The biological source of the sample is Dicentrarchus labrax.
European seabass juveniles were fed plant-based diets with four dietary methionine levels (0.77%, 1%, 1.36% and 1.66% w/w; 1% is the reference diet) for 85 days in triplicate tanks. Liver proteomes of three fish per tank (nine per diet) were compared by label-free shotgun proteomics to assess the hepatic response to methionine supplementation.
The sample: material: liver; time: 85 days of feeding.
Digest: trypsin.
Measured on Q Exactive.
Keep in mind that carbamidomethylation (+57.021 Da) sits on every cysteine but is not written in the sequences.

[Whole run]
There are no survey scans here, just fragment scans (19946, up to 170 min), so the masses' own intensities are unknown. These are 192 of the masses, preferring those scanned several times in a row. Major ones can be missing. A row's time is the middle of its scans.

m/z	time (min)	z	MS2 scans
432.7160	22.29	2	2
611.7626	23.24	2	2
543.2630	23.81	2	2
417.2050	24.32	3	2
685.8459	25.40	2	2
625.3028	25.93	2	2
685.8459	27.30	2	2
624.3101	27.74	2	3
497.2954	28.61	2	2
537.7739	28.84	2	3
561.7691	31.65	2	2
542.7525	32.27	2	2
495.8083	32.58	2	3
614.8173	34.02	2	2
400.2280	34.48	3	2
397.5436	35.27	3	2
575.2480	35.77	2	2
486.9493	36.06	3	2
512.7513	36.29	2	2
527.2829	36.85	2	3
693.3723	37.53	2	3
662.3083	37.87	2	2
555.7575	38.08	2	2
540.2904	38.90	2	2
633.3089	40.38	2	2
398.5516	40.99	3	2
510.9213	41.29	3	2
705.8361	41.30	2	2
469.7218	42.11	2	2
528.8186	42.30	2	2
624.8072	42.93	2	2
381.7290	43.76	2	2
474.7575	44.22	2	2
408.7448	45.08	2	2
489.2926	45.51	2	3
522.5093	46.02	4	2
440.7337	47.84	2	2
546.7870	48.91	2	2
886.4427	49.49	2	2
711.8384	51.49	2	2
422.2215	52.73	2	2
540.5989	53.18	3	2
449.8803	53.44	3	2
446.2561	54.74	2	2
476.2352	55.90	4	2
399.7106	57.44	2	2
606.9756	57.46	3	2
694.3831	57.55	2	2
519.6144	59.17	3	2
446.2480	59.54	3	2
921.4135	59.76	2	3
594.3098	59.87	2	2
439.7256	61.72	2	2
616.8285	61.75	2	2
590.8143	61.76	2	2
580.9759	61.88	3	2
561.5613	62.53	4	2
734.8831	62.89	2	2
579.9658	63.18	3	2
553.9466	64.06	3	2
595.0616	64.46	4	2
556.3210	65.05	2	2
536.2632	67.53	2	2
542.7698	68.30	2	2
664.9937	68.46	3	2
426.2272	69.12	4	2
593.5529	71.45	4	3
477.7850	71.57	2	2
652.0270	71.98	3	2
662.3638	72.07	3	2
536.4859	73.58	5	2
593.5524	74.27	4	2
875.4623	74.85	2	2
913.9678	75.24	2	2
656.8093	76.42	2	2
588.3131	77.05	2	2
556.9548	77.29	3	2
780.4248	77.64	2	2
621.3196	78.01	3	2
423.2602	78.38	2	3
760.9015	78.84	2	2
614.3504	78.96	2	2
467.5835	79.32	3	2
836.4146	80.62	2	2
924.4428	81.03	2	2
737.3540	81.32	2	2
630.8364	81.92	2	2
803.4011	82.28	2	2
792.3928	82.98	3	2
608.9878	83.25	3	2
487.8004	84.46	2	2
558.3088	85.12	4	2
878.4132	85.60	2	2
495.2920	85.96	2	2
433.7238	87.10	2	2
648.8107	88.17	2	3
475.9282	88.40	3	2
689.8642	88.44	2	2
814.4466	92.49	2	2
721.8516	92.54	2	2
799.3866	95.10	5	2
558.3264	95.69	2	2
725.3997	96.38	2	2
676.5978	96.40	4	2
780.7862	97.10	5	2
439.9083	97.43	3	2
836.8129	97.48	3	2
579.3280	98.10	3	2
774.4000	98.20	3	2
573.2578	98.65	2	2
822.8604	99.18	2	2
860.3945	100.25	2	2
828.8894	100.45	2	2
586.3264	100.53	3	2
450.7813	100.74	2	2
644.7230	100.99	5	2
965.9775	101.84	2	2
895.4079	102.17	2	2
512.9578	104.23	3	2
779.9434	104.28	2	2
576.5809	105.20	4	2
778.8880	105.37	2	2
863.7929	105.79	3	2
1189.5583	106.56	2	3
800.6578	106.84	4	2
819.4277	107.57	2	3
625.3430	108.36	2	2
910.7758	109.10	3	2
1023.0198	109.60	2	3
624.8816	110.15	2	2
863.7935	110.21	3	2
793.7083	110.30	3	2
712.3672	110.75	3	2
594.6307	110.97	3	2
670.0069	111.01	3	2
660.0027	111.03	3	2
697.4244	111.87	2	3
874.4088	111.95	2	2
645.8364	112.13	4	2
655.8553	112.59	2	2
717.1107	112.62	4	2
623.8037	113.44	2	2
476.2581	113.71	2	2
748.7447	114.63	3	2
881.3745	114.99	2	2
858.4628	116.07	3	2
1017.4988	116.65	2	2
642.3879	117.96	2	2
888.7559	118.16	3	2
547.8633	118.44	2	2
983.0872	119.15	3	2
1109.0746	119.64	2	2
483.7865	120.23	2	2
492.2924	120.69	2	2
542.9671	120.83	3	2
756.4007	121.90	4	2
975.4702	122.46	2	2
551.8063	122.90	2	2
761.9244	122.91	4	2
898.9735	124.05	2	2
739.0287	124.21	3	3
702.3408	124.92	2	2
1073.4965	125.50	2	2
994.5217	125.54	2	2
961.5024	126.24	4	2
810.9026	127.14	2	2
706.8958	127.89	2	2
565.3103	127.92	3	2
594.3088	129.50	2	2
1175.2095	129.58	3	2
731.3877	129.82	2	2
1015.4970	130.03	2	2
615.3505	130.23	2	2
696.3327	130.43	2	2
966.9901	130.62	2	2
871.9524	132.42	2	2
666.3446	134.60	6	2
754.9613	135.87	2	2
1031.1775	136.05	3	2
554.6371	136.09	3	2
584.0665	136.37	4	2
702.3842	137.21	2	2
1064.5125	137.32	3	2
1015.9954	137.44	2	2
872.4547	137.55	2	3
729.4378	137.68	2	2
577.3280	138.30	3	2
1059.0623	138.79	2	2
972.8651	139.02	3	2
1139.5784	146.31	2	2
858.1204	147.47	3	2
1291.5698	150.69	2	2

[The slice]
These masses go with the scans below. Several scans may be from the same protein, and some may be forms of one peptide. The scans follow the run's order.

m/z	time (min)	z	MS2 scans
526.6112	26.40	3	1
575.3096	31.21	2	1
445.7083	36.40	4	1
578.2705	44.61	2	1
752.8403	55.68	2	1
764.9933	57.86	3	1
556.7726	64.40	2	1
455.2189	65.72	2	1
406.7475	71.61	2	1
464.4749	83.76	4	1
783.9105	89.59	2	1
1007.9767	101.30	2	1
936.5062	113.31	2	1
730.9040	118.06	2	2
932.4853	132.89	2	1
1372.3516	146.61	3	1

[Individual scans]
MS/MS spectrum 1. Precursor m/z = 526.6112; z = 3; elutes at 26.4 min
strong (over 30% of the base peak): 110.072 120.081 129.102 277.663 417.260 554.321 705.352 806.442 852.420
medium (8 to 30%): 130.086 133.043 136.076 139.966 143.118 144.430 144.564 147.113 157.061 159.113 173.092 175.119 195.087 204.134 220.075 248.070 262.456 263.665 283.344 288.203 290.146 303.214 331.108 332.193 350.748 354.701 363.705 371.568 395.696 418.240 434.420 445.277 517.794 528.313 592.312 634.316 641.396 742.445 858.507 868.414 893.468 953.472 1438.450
Peptide call: RLFHATFATDDRK
Est. probability: 99%
Marked peaks: imm H (110.072), imm F (120.081), y1-H2O (129.102), y1-NH3 (130.086), y1 (147.113), internal AT (173.092), b4++ (277.663), y2 (303.214), b6-H2O++ (354.701), b6++ (363.705), b3 (417.260), y3 (418.240), b4 (554.321), y5 (634.316), y6 (705.352), y7 (852.420), y8 (953.472)

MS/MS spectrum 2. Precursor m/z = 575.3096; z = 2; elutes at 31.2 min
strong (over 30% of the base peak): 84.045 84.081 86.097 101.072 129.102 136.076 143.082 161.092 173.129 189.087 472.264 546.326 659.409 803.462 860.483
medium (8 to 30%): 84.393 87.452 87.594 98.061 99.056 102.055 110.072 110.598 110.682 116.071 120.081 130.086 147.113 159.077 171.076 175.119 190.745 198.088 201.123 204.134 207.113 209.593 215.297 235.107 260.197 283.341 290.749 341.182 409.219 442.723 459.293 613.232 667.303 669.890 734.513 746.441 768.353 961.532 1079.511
Peptide call: TSTGGSLSAQLK
Est. probability: 99%
Marked peaks: imm Q-NH3 (84.045), imm K-NH3 (84.081), imm L/I (86.097), imm Q (101.072), y1-H2O (129.102), y1-NH3 (130.086), y1 (147.113), internal TG (159.077), a2 (161.092), b2-H2O (171.076), internal SL-CO (173.129), b2 (189.087), internal SL (201.123), y2 (260.197), y4 (459.293), y10-H2O++ (472.264), y5 (546.326), y6 (659.409), y7 (746.441), y8 (803.462), y9 (860.483), y10 (961.532)

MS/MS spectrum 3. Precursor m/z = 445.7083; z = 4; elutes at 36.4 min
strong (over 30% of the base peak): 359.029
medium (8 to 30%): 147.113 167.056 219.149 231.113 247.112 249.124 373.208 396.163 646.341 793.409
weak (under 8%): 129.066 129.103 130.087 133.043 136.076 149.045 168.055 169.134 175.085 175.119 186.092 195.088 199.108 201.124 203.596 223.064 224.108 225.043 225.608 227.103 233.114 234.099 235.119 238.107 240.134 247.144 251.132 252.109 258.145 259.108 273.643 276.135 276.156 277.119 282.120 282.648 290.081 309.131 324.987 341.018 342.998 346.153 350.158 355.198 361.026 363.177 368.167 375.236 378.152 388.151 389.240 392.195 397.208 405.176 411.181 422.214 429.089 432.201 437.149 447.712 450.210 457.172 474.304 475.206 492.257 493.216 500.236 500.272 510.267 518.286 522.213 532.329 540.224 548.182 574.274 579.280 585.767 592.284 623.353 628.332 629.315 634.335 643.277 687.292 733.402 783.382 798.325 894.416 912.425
Peptide call: GGHGSPVEFECIHPEK
Est. probability: 99%
Marked peaks: y1-H2O (129.103), y1-NH3 (130.087), imm C(cam) (133.043), y1 (147.113), b3-H2O (234.099), b6-H2O++ (238.107), b6++ (247.112), b3 (252.109), y2-H2O (258.145), y2 (276.156), internal HGS (282.120), b4 (309.131), y3-H2O (355.198), a5 (368.167), y3 (373.208), b5-H2O (378.152), y6++ (392.195), b5 (396.163), internal CIH (411.181), internal FEC (437.149), y7-H2O++ (447.712), b6-H2O (475.206), y4-H2O (492.257), b6 (493.216), y4 (510.267), internal ECIH (540.224), b7-H2O (574.274), y9-H2O++ (585.767), b7 (592.284), y5 (623.353), y6 (783.382), y7-H2O (894.416), y7 (912.425)

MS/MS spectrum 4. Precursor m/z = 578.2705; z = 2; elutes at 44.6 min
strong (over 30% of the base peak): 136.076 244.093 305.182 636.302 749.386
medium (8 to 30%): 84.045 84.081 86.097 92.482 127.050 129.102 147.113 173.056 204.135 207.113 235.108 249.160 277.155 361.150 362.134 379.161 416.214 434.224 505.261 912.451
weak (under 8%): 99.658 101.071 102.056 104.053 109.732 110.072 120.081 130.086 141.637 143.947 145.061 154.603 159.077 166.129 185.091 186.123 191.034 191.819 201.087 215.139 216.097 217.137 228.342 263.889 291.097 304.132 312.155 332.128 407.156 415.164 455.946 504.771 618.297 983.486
Peptide call: GDAYIMAETGK
Est. probability: 99%
Marked peaks: imm E-H2O (84.045), imm K-NH3 (84.081), imm L/I (86.097), imm E (102.056), imm M (104.053), y1-H2O (129.102), y1-NH3 (130.086), imm Y (136.076), a2 (145.061), y1 (147.113), internal TG (159.077), b2 (173.056), y2-H2O (186.123), internal AE (201.087), y2 (204.135), internal AY-CO (207.113), a3 (216.097), internal AY (235.108), b3 (244.093), internal YI-CO (249.160), internal YI (277.155), y3 (305.182), internal MAE (332.128), a4 (379.161), b4 (407.156), y4-H2O (416.214), y4 (434.224), y5 (505.261), y6-H2O (618.297), y6 (636.302), y7 (749.386), y8 (912.451), y9 (983.486)

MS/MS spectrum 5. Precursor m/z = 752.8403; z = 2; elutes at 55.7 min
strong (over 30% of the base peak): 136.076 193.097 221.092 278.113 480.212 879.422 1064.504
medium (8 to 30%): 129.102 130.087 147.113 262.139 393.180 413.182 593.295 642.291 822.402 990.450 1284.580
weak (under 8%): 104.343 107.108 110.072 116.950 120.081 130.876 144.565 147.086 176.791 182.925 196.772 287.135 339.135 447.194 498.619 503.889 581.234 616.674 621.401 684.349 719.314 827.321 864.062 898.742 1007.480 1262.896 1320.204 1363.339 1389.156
Peptide call: GYGYGQGAGTLSMDK
Est. probability: 99%
Marked peaks: y1-H2O (129.102), y1-NH3 (130.087), imm Y (136.076), y1 (147.113), a2 (193.097), b2 (221.092), y2 (262.139), b3 (278.113), internal GAGT (287.135), y3 (393.180), y4 (480.212), y5 (593.295), y8 (822.402), y9 (879.422), y10-NH3 (990.450), y10 (1007.480), y11 (1064.504), y13 (1284.580)

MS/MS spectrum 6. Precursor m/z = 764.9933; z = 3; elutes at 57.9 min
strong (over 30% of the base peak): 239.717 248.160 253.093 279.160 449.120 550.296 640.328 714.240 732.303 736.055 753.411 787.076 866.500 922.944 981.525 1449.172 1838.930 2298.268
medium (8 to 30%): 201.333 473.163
Peptide call: VDCSDHDSDGSHDLIGSFTTK
Est. probability: 90%
Marked peaks: y2 (248.160), internal DH (253.093), y6 (640.328), y7 (753.411), y8 (866.500), y9 (981.525)

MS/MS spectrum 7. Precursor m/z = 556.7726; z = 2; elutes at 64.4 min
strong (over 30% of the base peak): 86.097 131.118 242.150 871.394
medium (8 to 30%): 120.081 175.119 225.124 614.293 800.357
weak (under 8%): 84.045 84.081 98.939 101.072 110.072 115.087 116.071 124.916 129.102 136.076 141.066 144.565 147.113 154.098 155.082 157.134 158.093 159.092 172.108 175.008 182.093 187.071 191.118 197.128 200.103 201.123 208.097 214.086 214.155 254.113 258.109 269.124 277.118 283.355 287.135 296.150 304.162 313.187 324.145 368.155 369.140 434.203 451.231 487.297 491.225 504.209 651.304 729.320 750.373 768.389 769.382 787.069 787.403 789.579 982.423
Peptide call: LQAADYFER
Est. probability: 99%
Marked peaks: imm E-H2O (84.045), imm L/I (86.097), imm Q (101.072), imm F (120.081), imm Y (136.076), y1-NH3 (158.093), internal QA-CO (172.108), y1 (175.119), internal AD (187.071), internal QA (200.103), a2 (214.155), b2-NH3 (225.124), b2 (242.150), internal AAD (258.109), internal FE (277.118), y2-NH3 (287.135), y2 (304.162), b3 (313.187), y3-NH3 (434.203), y3 (451.231), y8-H2O++ (491.225), y4 (614.293), y5 (729.320), y6 (800.357), y7 (871.394), y8-NH3 (982.423)

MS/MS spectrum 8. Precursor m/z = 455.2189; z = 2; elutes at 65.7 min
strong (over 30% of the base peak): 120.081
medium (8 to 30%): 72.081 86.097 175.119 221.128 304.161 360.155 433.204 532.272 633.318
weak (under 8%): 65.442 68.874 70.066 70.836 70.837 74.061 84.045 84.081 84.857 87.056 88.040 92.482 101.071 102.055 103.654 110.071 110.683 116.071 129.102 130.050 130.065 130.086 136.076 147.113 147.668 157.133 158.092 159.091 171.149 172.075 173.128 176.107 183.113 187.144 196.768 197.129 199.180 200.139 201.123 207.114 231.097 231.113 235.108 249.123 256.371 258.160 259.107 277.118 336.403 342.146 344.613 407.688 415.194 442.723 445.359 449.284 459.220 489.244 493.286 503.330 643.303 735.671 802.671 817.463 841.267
Peptide call: (+42.01)-SFTVEER
Est. probability: 99%
Marked peaks: imm V (72.081), imm T (74.061), imm E-H2O (84.045), a1 (102.055), imm F (120.081), b1 (130.050), y1-NH3 (158.092), internal TV-CO (173.128), y1 (175.119), internal TV-H2O (183.113), internal TV (201.123), a2 (249.123), b2-H2O (259.107), b2 (277.118), y2 (304.161), b3-H2O (360.155), y3-H2O (415.194), y3 (433.204), b4-H2O (459.220), y4 (532.272), y5 (633.318)

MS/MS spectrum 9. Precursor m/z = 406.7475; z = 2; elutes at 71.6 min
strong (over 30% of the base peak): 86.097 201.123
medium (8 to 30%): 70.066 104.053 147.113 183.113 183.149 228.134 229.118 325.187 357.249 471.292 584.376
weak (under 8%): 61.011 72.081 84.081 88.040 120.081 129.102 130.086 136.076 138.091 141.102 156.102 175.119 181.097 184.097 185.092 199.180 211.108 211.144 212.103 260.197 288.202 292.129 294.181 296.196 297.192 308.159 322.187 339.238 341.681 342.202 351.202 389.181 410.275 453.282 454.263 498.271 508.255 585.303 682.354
Peptide call: DLLNPIK
Est. probability: 99%
Marked peaks: imm P (70.066), imm K-NH3 (84.081), imm L/I (86.097), a1 (88.040), y1-H2O (129.102), y1-NH3 (130.086), y1 (147.113), internal PI-CO (183.149), a2 (201.123), b2-H2O (211.108), internal PI (211.144), internal NP (212.103), internal LN (228.134), b2 (229.118), y2 (260.197), internal LNP (325.187), y3-H2O (339.238), b3 (342.202), y3 (357.249), y4-H2O (453.282), y4-NH3 (454.263), y4 (471.292), y5 (584.376)
Probably co-isolated: MPSFGFK/2 at m/z 407.20, with y2 (294.181), y3 (351.202), y4 (498.271), y5 (585.303), y6 (682.354)

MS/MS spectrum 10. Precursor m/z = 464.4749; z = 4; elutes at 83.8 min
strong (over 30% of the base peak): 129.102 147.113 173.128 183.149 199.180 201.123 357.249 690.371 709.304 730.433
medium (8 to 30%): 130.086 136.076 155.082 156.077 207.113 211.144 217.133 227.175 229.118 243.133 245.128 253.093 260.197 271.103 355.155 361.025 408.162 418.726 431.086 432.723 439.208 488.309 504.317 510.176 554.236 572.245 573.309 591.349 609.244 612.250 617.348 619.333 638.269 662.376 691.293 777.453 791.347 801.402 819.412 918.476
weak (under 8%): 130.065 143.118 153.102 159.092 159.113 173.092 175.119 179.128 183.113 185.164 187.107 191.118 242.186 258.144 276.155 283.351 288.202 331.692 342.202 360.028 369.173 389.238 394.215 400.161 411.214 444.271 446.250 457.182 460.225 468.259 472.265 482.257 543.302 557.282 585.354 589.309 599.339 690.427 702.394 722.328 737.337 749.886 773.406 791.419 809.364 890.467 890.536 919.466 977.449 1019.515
Peptide call: VEAFARPFPMPGFHDH
Est. probability: 90%
Marked peaks: y1 (156.077), a2 (201.123), b2 (229.118), y2-H2O (253.093), y2 (271.103), y6++ (355.155), y3 (408.162), y5 (612.250), y6-H2O (691.293), y6 (709.304), b8 (918.476)

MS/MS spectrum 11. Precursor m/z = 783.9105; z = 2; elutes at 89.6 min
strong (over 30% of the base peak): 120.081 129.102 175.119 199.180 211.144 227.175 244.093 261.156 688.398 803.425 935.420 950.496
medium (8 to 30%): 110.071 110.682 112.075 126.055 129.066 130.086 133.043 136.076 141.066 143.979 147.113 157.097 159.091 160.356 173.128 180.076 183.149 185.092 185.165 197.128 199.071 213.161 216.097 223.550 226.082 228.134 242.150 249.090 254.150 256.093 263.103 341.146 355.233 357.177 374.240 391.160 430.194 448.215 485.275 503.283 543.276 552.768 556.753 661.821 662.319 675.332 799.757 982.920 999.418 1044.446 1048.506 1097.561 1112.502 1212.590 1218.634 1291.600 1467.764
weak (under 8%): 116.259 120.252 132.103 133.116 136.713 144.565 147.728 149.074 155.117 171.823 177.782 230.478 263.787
Peptide call: no reliable match

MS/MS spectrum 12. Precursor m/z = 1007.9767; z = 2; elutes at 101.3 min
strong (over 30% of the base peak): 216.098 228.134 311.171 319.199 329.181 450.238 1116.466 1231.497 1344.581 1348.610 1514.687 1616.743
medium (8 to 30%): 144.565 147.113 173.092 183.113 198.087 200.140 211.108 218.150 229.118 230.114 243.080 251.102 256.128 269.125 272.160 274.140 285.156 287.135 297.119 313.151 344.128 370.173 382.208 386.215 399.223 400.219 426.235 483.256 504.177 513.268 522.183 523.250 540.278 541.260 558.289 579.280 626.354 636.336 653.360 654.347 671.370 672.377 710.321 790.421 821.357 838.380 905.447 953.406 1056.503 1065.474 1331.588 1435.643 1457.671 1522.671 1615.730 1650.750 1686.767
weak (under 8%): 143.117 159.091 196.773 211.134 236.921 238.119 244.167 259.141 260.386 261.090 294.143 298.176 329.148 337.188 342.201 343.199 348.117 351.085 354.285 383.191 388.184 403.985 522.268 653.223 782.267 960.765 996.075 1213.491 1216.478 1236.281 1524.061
Peptide call: LNTATGLIDYDQMEMTAK
Est. probability: 99%
Marked peaks: y1 (147.113), internal TA (173.092), internal NT-H2O (198.087), a2 (200.140), b2-NH3 (211.108), internal NT (216.098), y2 (218.150), b2 (228.134), internal ID (229.118), internal ATG (230.114), internal ME-H2O (243.080), internal TAT-H2O (256.128), internal ME (261.090), internal NTA-H2O (269.125), internal TGL (272.160), internal TAT (274.140), internal NTA (287.135), b3-H2O (311.171), y3 (319.199), b3 (329.181), internal LID (342.201), internal ATGL (343.199), b4-H2O (382.208), b4-NH3 (383.191), internal NTAT (388.184), internal GLID (399.223), b4 (400.219), y4 (450.238), b5-H2O (483.256), internal DQME (504.177), internal DYDQ (522.183), b6-H2O (540.278), b6-NH3 (541.260), b6 (558.289), y5 (579.280), b7-H2O (653.360), b7-NH3 (654.347), b7 (671.370), y6 (710.321), y7-NH3 (821.357), y7 (838.380), y8 (953.406), y9 (1116.466), y10-H2O (1213.491), y10 (1231.497), y11 (1344.581), y12 (1457.671), y13 (1514.687), y14 (1615.730), y14 M+1 (1616.743), y15 (1686.767)

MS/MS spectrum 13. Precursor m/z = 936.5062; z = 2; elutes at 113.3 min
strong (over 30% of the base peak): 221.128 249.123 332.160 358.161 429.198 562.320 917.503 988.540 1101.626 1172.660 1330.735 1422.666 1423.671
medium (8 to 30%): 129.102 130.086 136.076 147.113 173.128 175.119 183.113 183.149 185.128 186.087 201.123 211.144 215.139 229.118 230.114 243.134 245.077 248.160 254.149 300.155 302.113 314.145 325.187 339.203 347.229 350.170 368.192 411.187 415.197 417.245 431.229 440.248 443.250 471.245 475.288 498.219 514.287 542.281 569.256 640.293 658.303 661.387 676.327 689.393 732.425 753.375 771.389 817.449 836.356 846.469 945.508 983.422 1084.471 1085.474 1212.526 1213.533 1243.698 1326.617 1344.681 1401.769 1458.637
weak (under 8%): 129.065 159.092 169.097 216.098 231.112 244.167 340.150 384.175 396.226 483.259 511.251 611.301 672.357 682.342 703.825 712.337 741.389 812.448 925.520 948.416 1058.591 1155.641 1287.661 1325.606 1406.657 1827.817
Peptide call: LEDIASAALAANAVSQVTK
Est. probability: 99%
Marked peaks: y1-H2O (129.102), y1-NH3 (130.086), y1 (147.113), a2 (215.139), internal ASA (230.114), b2 (243.134), y2 (248.160), internal DIA (300.155), b3-H2O (340.150), y3 (347.229), b3 (358.161), internal EDIA (429.198), a4 (443.250), b4 (471.245), y4 (475.288), a5 (514.287), b5 (542.281), y5 (562.320), b6-H2O (611.301), y6 (661.387), b7-H2O (682.342), y7 (732.425), b8-H2O (753.375), b8 (771.389), y8 (846.469), y9 (917.503), y10 (988.540), y11 (1101.626), y12-NH3 (1155.641), y12 (1172.660), y13 (1243.698), y14 (1330.735), y15 (1401.769)

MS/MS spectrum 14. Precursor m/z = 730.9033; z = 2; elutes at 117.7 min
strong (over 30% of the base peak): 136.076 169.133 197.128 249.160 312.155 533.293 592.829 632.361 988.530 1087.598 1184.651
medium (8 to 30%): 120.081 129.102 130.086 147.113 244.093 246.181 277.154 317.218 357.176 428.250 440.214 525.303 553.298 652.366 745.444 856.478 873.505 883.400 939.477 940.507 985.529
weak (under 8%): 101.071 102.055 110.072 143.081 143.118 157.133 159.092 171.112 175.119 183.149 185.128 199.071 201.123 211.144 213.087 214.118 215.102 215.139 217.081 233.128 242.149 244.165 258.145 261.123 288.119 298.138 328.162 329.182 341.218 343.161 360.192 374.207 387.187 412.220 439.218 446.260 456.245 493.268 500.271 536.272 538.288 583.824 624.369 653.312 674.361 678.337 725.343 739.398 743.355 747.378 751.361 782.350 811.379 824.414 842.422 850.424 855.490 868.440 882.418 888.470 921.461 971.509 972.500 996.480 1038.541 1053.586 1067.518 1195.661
Peptide call: IYPVDQLVSEAVK
Est. probability: 99%
Marked peaks: imm Q (101.071), imm E (102.055), y1-H2O (129.102), y1-NH3 (130.086), imm Y (136.076), internal AV-CO (143.118), y1 (147.113), internal PV-CO (169.133), internal AV (171.112), internal PV (197.128), internal SE-H2O (199.071), internal VD (215.102), internal SE (217.081), internal YP-CO (233.128), internal QL (242.149), internal DQ (244.093), y2 (246.181), a2 (249.160), internal YP (261.123), b2 (277.154), internal SEA (288.119), internal PVD (312.155), y3 (317.218), internal QLV (341.218), internal VDQ (343.161), internal DQL (357.176), internal YPV (360.192), b3 (374.207), internal VSEA (387.187), y4-H2O (428.250), internal PVDQ (440.214), y4 (446.260), internal VDQL (456.245), y5 (533.293), internal PVDQL (553.298), y11-H2O++ (583.824), y11++ (592.829), y6 (632.361), internal PVDQLV (652.366), y12++ (674.361), y7 (745.444), y8-H2O (855.490), y8-NH3 (856.478), y8 (873.505), y9-NH3 (971.509), y9 (988.530), y10 (1087.598), y11 (1184.651)

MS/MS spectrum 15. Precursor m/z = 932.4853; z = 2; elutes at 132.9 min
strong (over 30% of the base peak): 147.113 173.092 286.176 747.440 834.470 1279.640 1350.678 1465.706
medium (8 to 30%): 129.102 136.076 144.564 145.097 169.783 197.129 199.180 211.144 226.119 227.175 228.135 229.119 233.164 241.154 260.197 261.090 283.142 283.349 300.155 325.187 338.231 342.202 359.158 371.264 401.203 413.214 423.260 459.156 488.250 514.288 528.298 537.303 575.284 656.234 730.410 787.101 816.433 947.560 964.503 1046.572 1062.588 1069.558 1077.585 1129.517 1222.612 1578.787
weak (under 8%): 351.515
Peptide call: TALLDAGCDLSPLNYIK
Est. probability: 90%
Marked peaks: y1-H2O (129.102), imm Y (136.076), a2 (145.097), y1 (147.113), b2 (173.092), internal LL-CO (199.180), internal PL (211.144), internal LL (227.175), internal LN (228.135), internal LD (229.119), y2 (260.197), b3 (286.176), internal LDA (300.155), internal PLN (325.187), internal LLD (342.202), y3 (423.260), internal PLNY (488.250), b5 (514.288), y4 (537.303), y6-NH3 (730.410), y6 (747.440), y7 (834.470), y8 (947.560), y9 (1062.588), y10 (1222.612), y11 (1279.640), y12 (1350.678), y13 (1465.706), y14 (1578.787)

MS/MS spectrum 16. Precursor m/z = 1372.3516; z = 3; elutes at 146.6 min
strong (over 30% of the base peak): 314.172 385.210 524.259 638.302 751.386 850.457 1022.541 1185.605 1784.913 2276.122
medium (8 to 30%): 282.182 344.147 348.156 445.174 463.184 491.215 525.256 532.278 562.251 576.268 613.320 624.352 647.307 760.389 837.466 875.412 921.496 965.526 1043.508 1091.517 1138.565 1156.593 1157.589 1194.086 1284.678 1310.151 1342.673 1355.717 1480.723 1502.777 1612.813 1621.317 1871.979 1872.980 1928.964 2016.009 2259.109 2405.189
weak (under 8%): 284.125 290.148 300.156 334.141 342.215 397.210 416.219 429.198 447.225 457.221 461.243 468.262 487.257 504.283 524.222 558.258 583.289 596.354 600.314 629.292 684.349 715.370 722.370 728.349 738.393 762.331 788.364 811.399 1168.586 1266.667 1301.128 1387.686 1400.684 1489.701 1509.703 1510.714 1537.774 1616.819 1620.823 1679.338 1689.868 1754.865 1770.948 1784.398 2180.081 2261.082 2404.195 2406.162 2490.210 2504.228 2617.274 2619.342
Peptide call: ALEAFDLDPALWGVNVQPYSGSPANFAVYTAVLNPHDR
Est. probability: 99%
Marked peaks: internal PAL (282.182), internal DPA (284.125), y2 (290.148), b3 (314.172), internal AFD (334.141), internal DLD (344.147), internal EAF (348.156), b4 (385.210), internal LDPA (397.210), internal AFDL (447.225), internal WGVN (457.221), internal LEAF (461.243), internal EAFD (463.184), internal PALW (468.262), internal FDLD (491.215), a5 (504.283), y4 (524.259), b5 (532.278), internal PANFAV (600.314), internal PALWGV (624.352), b6-H2O (629.292), y5 (638.302), b6 (647.307), y6 (751.386), b7 (760.389), y7 (850.457), b8 (875.412), y8 (921.496), y9 (1022.541), b10 (1043.508), y21++ (1138.565), b11 (1156.593), b11 M+1 (1157.589), y10-NH3 (1168.586), y10 (1185.605), y22-NH3++ (1194.086), y11-H2O (1266.667), y11 (1284.678), b12 (1342.673), y12 (1355.717), y13 (1502.777), b15 (1612.813), y14 (1616.819), y30++ (1620.823), y30++ M+1 (1621.317), y16 (1784.913), y18 (1928.964), y19 (2016.009), y21-NH3 (2259.109), y21 (2276.122), y22 (2404.195), y22 M+1 (2405.189), y24 (2617.274)

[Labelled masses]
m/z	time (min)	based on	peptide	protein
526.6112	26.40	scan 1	RLFHATFATDDRK	echs1
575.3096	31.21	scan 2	TSTGGSLSAQLK	pancreatic elastase (A0A8C4H7H0)
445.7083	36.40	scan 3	GGHGSPVEFECIHPEK	CPNE1
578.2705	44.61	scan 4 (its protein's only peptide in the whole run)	GDAYIMAETGK	pa2g4a (rests on one peptide)
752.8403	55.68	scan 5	GYGYGQGAGTLSMDK	csrp1a
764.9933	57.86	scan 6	VDCSDHDSDGSHDLIGSFTTK	CPNE1
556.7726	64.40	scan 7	LQAADYFER	Interferon-induced protein with tetratricopeptide repeats 1-like (A0A8C4E7B8)
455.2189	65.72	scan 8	(+42.01)-SFTVEER	ppa1b
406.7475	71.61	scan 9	DLLNPIK	ppa1b
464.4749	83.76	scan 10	VEAFARPFPMPGFHDH	SHMT2
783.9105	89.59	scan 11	unknown	-
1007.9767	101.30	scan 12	LNTATGLIDYDQMEMTAK	SHMT2
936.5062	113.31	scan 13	LEDIASAALAANAVSQVTK	Sec1 family domain-containing protein 1 (A0A8P4KNM0)
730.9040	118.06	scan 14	IYPVDQLVSEAVK	echs1
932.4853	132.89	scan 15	TALLDAGCDLSPLNYIK	Sec1 family domain-containing protein 1 (A0A8P4KNM0)
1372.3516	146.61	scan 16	ALEAFDLDPALWGVNVQPYSGSPANFAVYTAVLNPHDR	SHMT2

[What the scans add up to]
- Scans 1 and 14: 2 peptides of Enoyl-CoA hydratase, mitochondrial (echs1, A0A8C4DBT5). These scans cover residues 238-250 and 287-299 of its 316 residues.
- Scans 3 and 6: 2 peptides of Cpne1 protein (CPNE1, E6ZGF6). These scans cover residues 83-103 and 110-125 of its 407 residues.
- Scans 8 and 9: 2 peptides of inorganic diphosphatase (ppa1b, A0A8C4EID5). These scans cover residues 2-8 and 65-71 of its 291 residues.
- Scans 10, 12 and 16: 3 peptides of Serine hydroxymethyltransferase (SHMT2, E6ZF77). These scans cover residues 133-170, 207-224 and 498-513 of its 513 residues.
- Scans 13 and 15: 2 peptides of Sec1 family domain-containing protein 1 (A0A8P4KNM0). These scans cover residues 126-144 and 477-493 of its 634 residues.